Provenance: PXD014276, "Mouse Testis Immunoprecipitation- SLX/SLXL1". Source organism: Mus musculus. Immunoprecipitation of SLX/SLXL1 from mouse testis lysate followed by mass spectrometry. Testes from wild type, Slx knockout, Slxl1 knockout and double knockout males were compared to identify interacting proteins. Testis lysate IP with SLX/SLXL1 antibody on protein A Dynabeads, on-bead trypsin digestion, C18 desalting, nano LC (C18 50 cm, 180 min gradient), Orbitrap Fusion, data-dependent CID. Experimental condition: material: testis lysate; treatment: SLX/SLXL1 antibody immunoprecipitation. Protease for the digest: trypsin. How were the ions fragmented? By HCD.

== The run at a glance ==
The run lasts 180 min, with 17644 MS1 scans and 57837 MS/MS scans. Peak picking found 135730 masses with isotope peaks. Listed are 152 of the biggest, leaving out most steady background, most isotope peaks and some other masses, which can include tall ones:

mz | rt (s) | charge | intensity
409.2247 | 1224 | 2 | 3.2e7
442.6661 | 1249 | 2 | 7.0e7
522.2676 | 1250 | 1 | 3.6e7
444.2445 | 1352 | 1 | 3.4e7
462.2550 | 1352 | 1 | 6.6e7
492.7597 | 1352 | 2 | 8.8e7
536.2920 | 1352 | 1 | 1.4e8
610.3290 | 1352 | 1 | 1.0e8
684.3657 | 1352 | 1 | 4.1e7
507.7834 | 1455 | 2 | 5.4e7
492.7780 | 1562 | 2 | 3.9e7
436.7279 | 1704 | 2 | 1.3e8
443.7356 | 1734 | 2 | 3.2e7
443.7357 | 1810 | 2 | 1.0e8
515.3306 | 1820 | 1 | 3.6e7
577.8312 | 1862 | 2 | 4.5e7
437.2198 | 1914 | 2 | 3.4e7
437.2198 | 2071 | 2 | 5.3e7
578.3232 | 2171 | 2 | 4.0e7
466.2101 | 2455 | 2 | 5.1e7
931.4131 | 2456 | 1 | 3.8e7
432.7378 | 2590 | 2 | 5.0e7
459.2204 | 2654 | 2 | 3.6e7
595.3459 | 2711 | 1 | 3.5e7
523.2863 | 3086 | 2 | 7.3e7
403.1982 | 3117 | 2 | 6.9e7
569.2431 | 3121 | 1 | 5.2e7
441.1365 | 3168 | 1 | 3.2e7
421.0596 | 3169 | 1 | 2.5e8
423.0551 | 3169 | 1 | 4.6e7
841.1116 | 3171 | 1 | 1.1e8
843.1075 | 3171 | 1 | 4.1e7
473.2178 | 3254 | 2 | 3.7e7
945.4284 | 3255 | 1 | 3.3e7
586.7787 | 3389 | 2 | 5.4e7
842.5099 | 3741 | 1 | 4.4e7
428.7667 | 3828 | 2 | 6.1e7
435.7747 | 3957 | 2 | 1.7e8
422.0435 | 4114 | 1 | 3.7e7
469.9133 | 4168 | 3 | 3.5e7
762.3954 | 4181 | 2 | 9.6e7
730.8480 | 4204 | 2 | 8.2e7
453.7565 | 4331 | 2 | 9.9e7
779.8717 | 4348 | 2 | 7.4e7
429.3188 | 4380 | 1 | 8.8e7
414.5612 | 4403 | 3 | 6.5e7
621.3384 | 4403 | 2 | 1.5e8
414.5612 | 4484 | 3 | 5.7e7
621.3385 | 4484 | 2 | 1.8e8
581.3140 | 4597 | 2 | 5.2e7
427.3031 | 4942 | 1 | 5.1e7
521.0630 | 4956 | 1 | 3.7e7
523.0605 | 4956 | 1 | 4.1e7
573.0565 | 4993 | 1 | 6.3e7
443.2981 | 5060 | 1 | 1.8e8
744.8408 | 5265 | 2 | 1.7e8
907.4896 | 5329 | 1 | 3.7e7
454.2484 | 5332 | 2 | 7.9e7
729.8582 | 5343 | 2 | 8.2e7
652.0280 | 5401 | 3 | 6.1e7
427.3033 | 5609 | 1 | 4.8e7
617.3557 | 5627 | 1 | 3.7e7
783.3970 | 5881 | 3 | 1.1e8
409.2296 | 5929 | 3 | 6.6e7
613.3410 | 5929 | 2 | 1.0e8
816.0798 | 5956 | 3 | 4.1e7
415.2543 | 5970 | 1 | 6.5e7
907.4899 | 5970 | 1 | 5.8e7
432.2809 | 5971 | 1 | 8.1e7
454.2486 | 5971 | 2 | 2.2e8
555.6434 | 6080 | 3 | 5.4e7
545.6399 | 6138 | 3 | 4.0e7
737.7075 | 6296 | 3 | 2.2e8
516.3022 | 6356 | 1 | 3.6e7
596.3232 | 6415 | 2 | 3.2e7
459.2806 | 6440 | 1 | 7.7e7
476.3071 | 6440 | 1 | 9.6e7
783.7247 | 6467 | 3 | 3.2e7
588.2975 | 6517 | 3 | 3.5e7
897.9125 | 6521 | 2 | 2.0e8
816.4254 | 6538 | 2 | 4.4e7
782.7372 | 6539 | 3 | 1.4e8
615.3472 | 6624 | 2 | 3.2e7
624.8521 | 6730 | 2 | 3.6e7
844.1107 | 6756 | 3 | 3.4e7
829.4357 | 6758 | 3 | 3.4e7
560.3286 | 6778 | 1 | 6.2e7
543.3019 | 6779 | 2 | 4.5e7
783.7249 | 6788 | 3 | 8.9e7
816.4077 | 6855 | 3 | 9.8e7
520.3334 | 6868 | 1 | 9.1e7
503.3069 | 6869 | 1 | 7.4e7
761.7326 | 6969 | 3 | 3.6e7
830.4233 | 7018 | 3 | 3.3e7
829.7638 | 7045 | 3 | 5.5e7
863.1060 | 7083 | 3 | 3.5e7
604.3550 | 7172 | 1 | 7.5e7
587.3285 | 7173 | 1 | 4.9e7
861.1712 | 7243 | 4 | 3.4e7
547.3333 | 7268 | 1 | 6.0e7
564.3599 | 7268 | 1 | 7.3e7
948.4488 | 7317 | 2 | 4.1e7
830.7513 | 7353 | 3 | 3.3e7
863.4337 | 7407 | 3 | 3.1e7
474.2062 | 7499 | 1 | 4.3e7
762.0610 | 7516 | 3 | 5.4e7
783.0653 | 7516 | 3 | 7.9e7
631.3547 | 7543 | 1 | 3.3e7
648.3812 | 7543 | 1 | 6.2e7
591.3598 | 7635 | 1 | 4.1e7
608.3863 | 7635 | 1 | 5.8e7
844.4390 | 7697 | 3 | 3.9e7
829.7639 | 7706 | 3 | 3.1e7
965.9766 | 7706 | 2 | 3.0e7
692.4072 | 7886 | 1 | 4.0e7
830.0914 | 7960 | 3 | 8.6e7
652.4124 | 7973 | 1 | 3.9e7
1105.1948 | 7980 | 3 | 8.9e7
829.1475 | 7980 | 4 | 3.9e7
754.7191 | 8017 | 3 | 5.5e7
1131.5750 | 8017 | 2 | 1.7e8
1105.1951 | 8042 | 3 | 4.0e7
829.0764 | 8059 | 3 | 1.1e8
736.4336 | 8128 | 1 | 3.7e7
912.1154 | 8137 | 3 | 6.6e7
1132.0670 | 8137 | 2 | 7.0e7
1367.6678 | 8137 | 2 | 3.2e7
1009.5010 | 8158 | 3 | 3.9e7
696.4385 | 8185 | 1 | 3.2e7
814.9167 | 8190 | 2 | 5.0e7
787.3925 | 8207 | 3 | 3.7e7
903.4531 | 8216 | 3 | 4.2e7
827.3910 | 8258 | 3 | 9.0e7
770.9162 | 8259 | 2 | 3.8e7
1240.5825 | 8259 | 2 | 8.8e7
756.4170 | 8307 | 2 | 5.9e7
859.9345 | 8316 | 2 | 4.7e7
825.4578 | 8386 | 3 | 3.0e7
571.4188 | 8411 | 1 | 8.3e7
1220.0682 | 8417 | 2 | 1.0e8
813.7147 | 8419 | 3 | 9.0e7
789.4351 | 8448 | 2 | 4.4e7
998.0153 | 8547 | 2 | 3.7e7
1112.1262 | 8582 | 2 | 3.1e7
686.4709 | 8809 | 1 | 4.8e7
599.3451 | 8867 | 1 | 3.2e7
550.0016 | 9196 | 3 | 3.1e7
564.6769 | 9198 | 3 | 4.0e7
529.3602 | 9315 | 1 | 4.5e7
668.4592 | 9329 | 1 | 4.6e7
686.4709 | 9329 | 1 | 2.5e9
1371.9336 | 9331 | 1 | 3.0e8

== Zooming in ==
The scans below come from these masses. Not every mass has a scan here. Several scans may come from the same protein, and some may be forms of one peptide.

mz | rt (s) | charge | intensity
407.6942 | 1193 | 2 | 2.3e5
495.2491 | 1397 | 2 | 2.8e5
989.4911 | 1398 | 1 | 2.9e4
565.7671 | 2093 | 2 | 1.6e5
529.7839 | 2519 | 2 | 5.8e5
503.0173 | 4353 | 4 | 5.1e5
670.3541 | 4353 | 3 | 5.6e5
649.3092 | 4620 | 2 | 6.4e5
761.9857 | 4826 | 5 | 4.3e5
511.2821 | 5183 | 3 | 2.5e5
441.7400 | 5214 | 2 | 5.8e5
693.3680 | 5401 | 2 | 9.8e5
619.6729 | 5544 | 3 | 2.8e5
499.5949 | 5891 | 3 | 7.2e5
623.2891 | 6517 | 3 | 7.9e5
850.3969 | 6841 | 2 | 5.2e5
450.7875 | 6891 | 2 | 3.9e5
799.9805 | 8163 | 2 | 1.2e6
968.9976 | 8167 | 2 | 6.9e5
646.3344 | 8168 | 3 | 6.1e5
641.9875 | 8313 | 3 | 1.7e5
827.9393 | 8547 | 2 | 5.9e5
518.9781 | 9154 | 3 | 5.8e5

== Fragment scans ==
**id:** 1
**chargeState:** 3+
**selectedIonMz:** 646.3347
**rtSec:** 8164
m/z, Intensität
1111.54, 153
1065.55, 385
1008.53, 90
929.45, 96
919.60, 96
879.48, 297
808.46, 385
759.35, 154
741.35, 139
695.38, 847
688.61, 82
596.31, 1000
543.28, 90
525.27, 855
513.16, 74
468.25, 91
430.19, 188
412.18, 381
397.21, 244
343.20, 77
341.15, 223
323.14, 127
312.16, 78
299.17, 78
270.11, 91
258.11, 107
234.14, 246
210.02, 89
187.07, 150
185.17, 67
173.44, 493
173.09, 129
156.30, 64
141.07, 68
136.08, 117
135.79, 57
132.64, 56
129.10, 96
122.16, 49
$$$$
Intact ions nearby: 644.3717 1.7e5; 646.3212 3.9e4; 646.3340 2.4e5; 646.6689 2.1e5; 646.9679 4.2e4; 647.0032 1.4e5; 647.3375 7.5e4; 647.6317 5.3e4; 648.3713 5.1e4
Assigned peaks:
234.14,y2
397.21,y3
468.25,y4
525.27,y5
596.31,y6
695.38,y7
808.46,y8
879.48,y9
1008.53,y10
1065.55,y11
430.19,b5
543.28,b6
759.35,b8
129.10,y1-H2O
270.11,b3-H2O
341.15,b4-H2O
412.18,b5-H2O
741.35,b8-H2O
1111.54,b12-H2O
173.09,a2
187.07,int. GE
258.11,int. GEA
299.17,int. VAGA
136.08,imm(Y)
Assignment: EASAAIDTLGEALVAGAYSK [near certain]
From: Centrosomal protein of 104 kDa (Cep104, Q80V31)

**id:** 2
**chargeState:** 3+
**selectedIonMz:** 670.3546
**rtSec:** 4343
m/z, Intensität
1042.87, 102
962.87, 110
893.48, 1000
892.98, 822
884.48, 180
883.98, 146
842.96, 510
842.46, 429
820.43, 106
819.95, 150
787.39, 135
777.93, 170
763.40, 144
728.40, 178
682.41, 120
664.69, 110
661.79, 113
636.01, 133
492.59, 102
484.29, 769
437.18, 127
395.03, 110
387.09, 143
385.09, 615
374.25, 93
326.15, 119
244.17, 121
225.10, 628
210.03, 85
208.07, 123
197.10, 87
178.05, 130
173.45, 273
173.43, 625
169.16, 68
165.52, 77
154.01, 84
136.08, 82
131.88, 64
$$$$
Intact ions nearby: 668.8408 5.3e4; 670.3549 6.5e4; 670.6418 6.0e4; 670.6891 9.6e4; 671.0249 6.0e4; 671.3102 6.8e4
Assigned peaks:
484.29,y8++
728.40,y12++
777.93,y13++
842.46,y14++
892.98,y15++
225.10,b2
326.15,b3
883.98,y15-H2O++
884.48,y15-NH3++
437.18,b4-H2O
197.10,a2
664.69,prec-NH3+++
136.08,imm(Y)
842.96,y14++ M+1
893.48,y15++ M+1
Assignment: SHTEVLPYDERPLPVTR [very likely]
From: Centrosomal protein of 104 kDa (Cep104, Q80V31)

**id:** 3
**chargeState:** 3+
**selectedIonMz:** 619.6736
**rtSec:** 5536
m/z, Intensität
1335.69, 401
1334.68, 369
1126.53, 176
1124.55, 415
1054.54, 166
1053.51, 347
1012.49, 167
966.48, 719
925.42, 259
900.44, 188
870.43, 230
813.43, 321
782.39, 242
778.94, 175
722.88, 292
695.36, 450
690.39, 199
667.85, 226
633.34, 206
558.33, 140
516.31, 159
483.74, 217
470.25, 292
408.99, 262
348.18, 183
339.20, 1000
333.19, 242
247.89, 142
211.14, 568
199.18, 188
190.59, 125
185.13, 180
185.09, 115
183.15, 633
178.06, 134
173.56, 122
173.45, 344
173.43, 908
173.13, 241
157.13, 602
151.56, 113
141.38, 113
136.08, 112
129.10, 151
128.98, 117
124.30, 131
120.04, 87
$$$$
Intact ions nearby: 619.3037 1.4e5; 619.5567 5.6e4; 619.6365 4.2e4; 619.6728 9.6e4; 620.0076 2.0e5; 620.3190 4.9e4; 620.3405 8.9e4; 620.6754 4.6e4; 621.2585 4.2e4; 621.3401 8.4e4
Assigned peaks:
333.19,y2
470.25,y3
695.36,y5
348.18,y5++
782.39,y6
966.48,y8
483.74,y8++
1053.51,y9
1124.55,y10
1334.68,y12
667.85,y12++
185.13,b2
129.10,y1-H2O
722.88,y13-H2O++
157.13,a2
339.20,int. PLQ
1335.69,y12 M+1
Assignment: ALPLQPLASPSSPQHWK [near certain]
From: Centrosomal protein of 104 kDa (Cep104, Q80V31)

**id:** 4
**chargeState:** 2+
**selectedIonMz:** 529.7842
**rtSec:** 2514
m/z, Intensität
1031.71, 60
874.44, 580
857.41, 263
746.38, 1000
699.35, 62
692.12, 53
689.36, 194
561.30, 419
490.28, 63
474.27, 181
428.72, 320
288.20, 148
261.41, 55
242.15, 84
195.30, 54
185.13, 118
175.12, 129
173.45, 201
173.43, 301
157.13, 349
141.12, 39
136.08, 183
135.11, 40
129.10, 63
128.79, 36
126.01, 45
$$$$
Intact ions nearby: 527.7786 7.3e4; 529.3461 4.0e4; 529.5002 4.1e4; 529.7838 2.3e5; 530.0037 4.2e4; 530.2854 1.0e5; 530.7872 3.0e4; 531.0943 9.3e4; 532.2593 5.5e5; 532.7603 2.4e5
Assigned peaks:
175.12,y1
288.20,y2
474.27,y4
561.30,y5
689.36,y6
746.38,y7
874.44,y8
185.13,b2
857.41,y8-NH3
428.72,y8-H2O++
157.13,a2
242.15,int. LQ
Assignment: ALQGQSGELR [near certain]
From: Centrosomal protein of 104 kDa (Cep104, Q80V31)

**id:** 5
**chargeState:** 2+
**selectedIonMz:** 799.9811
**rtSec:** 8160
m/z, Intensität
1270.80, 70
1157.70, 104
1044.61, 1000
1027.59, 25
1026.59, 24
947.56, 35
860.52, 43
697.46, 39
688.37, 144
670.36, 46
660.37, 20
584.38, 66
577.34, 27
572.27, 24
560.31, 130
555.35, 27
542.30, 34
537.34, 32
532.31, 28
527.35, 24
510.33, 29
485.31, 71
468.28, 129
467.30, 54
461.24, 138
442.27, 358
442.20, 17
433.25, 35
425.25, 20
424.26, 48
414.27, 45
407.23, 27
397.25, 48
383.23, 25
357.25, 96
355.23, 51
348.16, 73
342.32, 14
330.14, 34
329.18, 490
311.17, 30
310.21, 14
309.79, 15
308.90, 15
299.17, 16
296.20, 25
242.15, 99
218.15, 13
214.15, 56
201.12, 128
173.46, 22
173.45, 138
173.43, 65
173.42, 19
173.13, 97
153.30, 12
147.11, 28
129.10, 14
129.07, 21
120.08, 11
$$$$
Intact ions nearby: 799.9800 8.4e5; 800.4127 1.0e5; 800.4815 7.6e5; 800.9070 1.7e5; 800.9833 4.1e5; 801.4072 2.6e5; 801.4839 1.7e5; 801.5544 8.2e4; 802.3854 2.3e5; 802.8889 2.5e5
Assigned peaks:
147.11,y1
357.25,y3
485.31,y4
584.38,y5
697.46,y6
860.52,y7
947.56,y8
1044.61,y9
1157.70,y10
201.12,b2
329.18,b3
442.27,b4
555.35,b5
129.10,y1-H2O
467.30,y4-H2O
468.28,y4-NH3
1027.59,y9-NH3
311.17,b3-H2O
424.26,b4-H2O
537.34,b5-H2O
173.13,a2
414.27,a4
214.15,int. LQ-CO
242.15,int. LQ
330.14,int. PSY-H2O
348.16,int. PSY
355.23,int. LQL
461.24,int. IPSY
560.31,int. PSYLV
688.37,int. PSYLVQ
Assignment: SLQLIPSYLVQPLK [near certain]
From: Centrosomal protein of 104 kDa (Cep104, Q80V31)

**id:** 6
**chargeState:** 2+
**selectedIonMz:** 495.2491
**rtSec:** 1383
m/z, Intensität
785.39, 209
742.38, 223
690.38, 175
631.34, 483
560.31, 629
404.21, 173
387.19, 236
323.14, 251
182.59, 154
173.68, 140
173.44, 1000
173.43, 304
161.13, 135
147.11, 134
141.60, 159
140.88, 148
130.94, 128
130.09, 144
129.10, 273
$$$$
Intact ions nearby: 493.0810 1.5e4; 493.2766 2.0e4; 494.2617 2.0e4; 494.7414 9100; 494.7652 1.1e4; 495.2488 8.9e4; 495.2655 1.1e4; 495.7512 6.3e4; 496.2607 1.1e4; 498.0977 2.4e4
Assigned peaks:
147.11,y1
404.21,y3
560.31,y5
631.34,y6
129.10,y1-H2O
130.09,y1-NH3
387.19,y3-NH3
742.38,y7-NH3
Assignment: ETQAGVQEK [near certain]
From: Centrosomal protein of 104 kDa (Cep104, Q80V31)

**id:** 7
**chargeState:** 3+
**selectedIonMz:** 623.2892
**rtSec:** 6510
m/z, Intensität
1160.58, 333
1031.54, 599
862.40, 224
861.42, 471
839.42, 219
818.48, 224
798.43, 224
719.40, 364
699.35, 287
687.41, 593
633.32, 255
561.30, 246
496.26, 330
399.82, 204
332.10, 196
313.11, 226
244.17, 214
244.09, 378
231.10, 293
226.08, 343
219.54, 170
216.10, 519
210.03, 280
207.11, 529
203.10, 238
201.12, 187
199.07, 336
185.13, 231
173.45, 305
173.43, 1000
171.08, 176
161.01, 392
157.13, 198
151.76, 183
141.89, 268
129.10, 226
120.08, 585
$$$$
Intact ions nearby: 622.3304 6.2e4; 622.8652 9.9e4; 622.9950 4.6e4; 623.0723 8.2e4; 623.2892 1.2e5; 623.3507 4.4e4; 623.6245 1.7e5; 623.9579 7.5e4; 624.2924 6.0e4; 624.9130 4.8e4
Assigned peaks:
496.26,y3
633.32,y4
861.42,y6
1031.54,y8
1160.58,y9
244.09,b2
129.10,y1-H2O
226.08,b2-H2O
313.11,b3-H2O
216.10,a2
120.08,imm(F)
Assignment: NESFTEEGLDLHYWK [very likely]
From: Centrosomal protein of 104 kDa (Cep104, Q80V31)

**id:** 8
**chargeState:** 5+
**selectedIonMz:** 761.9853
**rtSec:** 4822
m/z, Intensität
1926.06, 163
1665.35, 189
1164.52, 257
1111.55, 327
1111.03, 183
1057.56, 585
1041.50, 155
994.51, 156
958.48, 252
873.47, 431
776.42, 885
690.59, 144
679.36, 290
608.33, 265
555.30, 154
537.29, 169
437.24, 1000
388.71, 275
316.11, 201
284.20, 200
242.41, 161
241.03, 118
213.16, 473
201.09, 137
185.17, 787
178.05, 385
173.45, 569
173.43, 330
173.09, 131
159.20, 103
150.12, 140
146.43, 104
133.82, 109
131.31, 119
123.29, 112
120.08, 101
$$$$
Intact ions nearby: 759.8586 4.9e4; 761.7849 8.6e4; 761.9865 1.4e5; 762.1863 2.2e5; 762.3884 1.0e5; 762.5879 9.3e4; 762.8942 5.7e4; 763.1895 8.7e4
Assigned peaks:
537.29,y5
608.33,y6
679.36,y7
776.42,y8
388.71,y8++
873.47,y9
437.24,y9++
1057.56,y11
1111.03,y23++
213.16,b2
284.20,b3
1111.55,b22-NH3++
185.17,a2
173.09,int. AE-CO
201.09,int. AE
316.11,int. AED
120.08,imm(F)
Assignment: LVAEDSFAGPVLQEKPSASSPQHSAVDPSPPAAGHAPR picked at isotope +1 [toss-up]
From: Centrosomal protein of 104 kDa (Cep104, Q80V31), if the peptide is right

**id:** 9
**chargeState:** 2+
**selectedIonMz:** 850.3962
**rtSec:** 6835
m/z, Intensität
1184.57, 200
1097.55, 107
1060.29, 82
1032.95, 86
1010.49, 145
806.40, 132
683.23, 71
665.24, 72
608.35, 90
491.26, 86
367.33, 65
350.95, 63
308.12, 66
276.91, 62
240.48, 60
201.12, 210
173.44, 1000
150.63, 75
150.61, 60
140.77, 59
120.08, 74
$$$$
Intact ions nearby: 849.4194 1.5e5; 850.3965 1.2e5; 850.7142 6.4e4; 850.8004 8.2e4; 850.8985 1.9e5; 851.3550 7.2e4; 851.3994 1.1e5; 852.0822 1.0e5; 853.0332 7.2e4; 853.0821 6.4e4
Assigned peaks:
491.26,y4
806.40,y7
1010.49,y9
1097.55,y10
1184.57,y11
201.12,a2
120.08,imm(F)
Assignment: DLGTESSGFTVDNVMK [very likely]
From: Centrosomal protein of 104 kDa (Cep104, Q80V31)

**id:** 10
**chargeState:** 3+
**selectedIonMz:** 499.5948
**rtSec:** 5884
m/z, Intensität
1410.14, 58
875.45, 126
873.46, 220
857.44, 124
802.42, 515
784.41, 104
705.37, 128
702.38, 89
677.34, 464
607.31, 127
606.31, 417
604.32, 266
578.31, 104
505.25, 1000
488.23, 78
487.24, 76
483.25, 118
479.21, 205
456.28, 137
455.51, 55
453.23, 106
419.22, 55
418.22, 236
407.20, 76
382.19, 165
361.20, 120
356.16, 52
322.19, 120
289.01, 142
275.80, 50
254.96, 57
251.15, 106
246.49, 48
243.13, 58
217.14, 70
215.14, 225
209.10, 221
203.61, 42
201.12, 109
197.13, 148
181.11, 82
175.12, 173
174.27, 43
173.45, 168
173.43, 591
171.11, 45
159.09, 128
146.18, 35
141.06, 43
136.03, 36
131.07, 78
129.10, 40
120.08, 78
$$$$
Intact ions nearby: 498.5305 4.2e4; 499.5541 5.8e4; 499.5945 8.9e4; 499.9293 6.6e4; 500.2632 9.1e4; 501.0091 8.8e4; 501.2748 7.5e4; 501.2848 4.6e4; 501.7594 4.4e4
Assigned peaks:
175.12,y1
361.20,y2
418.22,y3
505.25,y4
604.32,y5
705.37,y6
802.42,y7
873.46,y8
243.13,b2
487.24,y4-H2O
488.23,y4-NH3
784.41,y7-H2O
356.16,b3-H2O
606.31,b5-H2O
677.34,b6-H2O
875.45,b8-H2O
215.14,a2
181.11,int. HA-CO
201.12,int. TV
209.10,int. HA
251.15,int. IH
322.19,int. IHA
382.19,int. MIH
407.20,int. HAPT
453.23,int. MIHA
159.09,imm(W)
Assignment: ELMIHAPTVSGWR [near certain]
From: Centrosomal protein of 104 kDa (Cep104, Q80V31)

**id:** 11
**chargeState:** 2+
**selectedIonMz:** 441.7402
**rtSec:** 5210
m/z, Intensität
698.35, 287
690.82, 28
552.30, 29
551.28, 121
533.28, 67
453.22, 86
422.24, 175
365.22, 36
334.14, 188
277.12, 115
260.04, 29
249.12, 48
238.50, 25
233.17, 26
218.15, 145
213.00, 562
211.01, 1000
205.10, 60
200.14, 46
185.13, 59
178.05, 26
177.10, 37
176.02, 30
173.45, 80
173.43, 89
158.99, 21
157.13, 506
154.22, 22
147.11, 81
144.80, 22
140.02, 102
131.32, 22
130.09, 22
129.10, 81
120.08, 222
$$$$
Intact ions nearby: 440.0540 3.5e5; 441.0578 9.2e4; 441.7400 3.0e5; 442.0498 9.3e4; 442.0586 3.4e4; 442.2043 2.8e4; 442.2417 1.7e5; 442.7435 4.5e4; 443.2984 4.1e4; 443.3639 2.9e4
Assigned peaks:
147.11,y1
218.15,y2
365.22,y3
422.24,y4
551.28,y5
698.35,y6
185.13,b2
129.10,y1-H2O
130.09,y1-NH3
200.14,y2-H2O
533.28,y5-H2O
157.13,a2
334.14,int. FEG
120.08,imm(F)
Assignment: AIFEGFAK [near certain]
From: Centrosomal protein of 104 kDa (Cep104, Q80V31)

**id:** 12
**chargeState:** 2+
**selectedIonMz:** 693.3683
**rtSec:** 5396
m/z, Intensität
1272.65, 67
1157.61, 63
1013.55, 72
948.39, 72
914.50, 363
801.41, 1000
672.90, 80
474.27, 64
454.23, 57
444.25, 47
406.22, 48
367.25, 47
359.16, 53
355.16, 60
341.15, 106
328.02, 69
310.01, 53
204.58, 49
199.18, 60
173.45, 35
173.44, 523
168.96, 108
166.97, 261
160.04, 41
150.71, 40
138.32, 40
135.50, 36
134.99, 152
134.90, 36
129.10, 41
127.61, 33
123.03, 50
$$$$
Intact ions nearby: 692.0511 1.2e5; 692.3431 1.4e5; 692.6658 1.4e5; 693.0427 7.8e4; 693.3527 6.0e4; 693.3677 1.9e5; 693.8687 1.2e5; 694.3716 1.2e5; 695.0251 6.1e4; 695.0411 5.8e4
Assigned peaks:
474.27,y4
801.41,y7
914.50,y8
1013.55,y9
1157.61,y11
1272.65,y12
355.16,b4-H2O
454.23,b5-H2O
359.16,int. DGSV
Assignment: IDGSVLPTEAEVR [near certain]
From: Centrosomal protein of 104 kDa (Cep104, Q80V31)

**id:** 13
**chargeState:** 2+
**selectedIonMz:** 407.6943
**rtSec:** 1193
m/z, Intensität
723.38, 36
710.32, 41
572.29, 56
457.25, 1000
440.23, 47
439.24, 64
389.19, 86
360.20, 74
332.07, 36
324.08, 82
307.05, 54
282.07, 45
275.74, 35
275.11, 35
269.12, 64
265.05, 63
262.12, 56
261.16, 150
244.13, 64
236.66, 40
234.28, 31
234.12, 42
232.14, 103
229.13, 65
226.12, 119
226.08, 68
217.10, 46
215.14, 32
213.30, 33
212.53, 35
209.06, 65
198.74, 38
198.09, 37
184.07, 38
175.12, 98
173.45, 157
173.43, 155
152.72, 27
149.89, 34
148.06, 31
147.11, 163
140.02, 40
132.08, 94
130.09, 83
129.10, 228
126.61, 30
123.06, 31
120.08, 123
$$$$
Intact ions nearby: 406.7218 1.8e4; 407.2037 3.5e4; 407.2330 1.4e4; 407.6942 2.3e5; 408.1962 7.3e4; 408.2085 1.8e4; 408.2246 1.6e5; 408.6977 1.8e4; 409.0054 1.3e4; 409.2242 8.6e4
Assigned peaks:
175.12,y1
232.14,y2
360.20,y3
457.25,y4
229.13,y4++
572.29,y5
439.24,y4-H2O
440.23,y4-NH3
226.08,b2-NH3
Assignment: NQDPQGR [near certain]
From: Centrosomal protein of 104 kDa (Cep104, Q80V31)

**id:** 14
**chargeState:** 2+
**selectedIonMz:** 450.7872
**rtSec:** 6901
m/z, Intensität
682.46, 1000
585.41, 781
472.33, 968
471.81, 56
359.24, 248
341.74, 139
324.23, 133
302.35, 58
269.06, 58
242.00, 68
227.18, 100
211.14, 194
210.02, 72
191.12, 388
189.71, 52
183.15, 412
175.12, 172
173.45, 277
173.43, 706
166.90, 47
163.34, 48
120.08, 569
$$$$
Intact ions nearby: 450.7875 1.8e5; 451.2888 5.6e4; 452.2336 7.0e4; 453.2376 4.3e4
Assigned peaks:
175.12,y1
359.24,y3
472.33,y4
585.41,y5
682.46,y6
341.74,y6++
191.12,a2
183.15,int. PL-CO
211.14,int. PL
227.18,int. LL
324.23,int. PLL
120.08,imm(F)
Assignment: AFPLLLAR [near certain]
From: Centrosomal protein of 104 kDa (Cep104, Q80V31)

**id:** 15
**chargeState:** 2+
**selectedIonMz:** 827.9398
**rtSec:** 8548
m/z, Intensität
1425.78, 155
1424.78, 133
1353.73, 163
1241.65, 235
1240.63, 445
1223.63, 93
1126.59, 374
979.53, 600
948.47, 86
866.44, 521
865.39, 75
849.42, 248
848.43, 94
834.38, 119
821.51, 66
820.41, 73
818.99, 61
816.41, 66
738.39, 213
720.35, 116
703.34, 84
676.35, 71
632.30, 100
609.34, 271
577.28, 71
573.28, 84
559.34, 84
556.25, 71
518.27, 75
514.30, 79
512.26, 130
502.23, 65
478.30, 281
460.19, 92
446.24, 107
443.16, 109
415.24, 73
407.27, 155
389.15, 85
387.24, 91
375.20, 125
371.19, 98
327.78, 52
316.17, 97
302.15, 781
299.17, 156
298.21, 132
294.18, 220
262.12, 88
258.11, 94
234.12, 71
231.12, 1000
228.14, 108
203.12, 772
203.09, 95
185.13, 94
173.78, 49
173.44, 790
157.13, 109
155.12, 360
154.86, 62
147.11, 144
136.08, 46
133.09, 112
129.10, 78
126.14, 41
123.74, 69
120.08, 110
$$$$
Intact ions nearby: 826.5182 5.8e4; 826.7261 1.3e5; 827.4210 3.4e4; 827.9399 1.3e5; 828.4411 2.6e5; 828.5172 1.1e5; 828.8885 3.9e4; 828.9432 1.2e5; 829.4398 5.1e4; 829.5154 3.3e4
Assigned peaks:
147.11,y1
294.18,y2
407.27,y3
478.30,y4
609.34,y5
738.39,y6
866.44,y7
979.53,y8
1126.59,y9
1240.63,y10
1353.73,y11
1424.78,y12
231.12,b2
302.15,b3
415.24,b4
676.35,b6
129.10,y1-H2O
848.43,y7-H2O
849.42,y7-NH3
1223.63,y10-NH3
512.26,b5-NH3
203.12,a2
387.24,a4
157.13,int. AL-CO
185.13,int. AL
203.09,int. MA
228.14,int. LN
234.12,int. NF-CO
258.11,int. QE
262.12,int. NF
299.17,int. ALN
316.17,int. MAL
371.19,int. IQE
375.20,int. LNF
446.24,int. ALNF
502.23,int. IQEM
120.08,imm(F)
1425.78,y12 M+1
Assignment: VMALNFIQEMALFK [near certain]
From: Centrosomal protein of 104 kDa (Cep104, Q80V31)

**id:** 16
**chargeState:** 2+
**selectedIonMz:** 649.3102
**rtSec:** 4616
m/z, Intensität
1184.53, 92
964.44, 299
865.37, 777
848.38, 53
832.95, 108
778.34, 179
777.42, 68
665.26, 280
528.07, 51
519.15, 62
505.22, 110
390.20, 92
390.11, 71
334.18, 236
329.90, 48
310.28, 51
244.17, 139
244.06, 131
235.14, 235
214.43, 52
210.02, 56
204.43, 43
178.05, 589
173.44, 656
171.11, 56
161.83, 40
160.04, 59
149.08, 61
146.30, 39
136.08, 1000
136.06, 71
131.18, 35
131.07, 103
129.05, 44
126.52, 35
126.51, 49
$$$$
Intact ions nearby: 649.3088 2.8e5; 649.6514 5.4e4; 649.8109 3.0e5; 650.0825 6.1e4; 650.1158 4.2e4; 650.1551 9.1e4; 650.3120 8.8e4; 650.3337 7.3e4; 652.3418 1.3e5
Assigned peaks:
390.20,y3
505.22,y4
665.26,y5
778.34,y6
865.37,y7
964.44,y8
1184.53,y10
171.11,b2
334.18,b3
519.15,int. C(cam)DNE
136.08,imm(Y)
Assignment: LGYVSLC(cam)DNEK [near certain]
From: Centrosomal protein of 104 kDa (Cep104, Q80V31)

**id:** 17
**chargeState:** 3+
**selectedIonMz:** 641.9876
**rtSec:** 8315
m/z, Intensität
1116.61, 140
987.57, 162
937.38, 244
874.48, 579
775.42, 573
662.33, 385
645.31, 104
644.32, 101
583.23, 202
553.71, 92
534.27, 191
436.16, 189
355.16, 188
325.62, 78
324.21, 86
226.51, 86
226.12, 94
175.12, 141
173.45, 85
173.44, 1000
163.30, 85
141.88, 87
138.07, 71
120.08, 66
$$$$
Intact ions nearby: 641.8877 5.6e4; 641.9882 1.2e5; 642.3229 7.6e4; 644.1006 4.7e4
Assigned peaks:
175.12,y1
534.27,y4
662.33,y5
775.42,y6
874.48,y7
987.57,y8
1116.61,y9
436.16,b3
583.23,b4
937.38,b7
644.32,y5-H2O
645.31,y5-NH3
226.12,int. PQ
355.16,int. PQE
120.08,imm(F)
Assignment: FC(cam)QFPQEIVLQMVER [near certain]
From: Centrosomal protein of 104 kDa (Cep104, Q80V31)

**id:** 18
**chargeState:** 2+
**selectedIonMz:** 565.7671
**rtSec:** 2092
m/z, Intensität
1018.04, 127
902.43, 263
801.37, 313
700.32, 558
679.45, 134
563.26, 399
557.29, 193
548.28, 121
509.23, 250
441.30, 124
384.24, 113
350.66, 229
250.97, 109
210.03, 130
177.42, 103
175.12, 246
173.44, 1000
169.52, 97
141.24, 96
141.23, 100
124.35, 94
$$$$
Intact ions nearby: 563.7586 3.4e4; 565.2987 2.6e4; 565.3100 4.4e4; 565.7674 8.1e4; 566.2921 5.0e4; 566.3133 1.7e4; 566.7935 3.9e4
Assigned peaks:
175.12,y1
563.26,y4
700.32,y5
350.66,y5++
801.37,y6
902.43,y7
509.23,y8++
Assignment: LDTTHC(cam)VER [near certain]
From: Centrosomal protein of 104 kDa (Cep104, Q80V31)

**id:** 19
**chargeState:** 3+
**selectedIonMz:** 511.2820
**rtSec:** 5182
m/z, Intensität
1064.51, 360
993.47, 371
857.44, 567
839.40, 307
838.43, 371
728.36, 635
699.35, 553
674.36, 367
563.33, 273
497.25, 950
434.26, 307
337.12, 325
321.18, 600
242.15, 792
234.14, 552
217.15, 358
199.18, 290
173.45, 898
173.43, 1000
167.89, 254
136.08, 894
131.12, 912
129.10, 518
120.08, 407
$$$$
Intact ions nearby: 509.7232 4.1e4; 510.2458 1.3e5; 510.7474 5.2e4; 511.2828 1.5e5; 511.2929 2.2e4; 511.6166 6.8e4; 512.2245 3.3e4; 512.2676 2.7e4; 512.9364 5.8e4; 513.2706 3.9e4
Assigned peaks:
234.14,y2
321.18,y3
434.26,y4
728.36,y6
993.47,y8
497.25,y8++
1064.51,y9
242.15,b2
129.10,y1-H2O
839.40,y7-NH3
136.08,imm(Y)
Assignment: LQLLAHQYMISSK [near certain]
From: Centrosomal protein of 104 kDa (Cep104, Q80V31)

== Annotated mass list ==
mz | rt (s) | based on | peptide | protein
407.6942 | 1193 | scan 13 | NQDPQGR | Cep104
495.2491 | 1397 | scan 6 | ETQAGVQEK | Cep104
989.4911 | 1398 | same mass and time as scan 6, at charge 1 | ETQAGVQEK | Cep104
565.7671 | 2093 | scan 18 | LDTTHC(cam)VER | Cep104
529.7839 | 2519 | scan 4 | ALQGQSGELR | Cep104
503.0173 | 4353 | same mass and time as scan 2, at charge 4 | SHTEVLPYDERPLPVTR | Cep104
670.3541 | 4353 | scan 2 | SHTEVLPYDERPLPVTR | Cep104
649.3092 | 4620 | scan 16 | LGYVSLC(cam)DNEK | Cep104
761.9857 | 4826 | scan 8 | LVAEDSFAGPVLQEKPSASSPQHSAVDPSPPAAGHAPR picked at isotope +1 (uncertain) | Cep104, if the peptide is right
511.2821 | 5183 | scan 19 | LQLLAHQYMISSK | Cep104
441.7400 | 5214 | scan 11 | AIFEGFAK | Cep104
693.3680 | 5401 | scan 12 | IDGSVLPTEAEVR | Cep104
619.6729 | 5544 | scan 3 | ALPLQPLASPSSPQHWK | Cep104
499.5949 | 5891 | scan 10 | ELMIHAPTVSGWR | Cep104
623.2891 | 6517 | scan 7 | NESFTEEGLDLHYWK | Cep104
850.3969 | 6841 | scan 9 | DLGTESSGFTVDNVMK | Cep104
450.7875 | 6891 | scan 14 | AFPLLLAR | Cep104
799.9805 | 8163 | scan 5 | SLQLIPSYLVQPLK | Cep104
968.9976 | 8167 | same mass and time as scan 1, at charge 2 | EASAAIDTLGEALVAGAYSK | Cep104
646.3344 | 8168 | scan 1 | EASAAIDTLGEALVAGAYSK | Cep104
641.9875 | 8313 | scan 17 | FC(cam)QFPQEIVLQMVER | Cep104
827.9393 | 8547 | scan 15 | VMALNFIQEMALFK | Cep104
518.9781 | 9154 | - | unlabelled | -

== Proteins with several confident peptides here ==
- Scans 1, 2, 3, 4, 5, 6, 7, 9, 10, 11, 12, 13, 14, 15, 16, 17, 18 and 19: 18 peptides of Centrosomal protein of 104 kDa (Cep104, Q80V31). These scans cover residues 23-35, 39-53, 59-71, 95-105, 307-323, 372-388, 426-445, 519-535, 545-558, 562-575, 596-611, 662-682, 702-720, 729-735 and 762-776 of its 926 residues. Scan 8 may belong here too.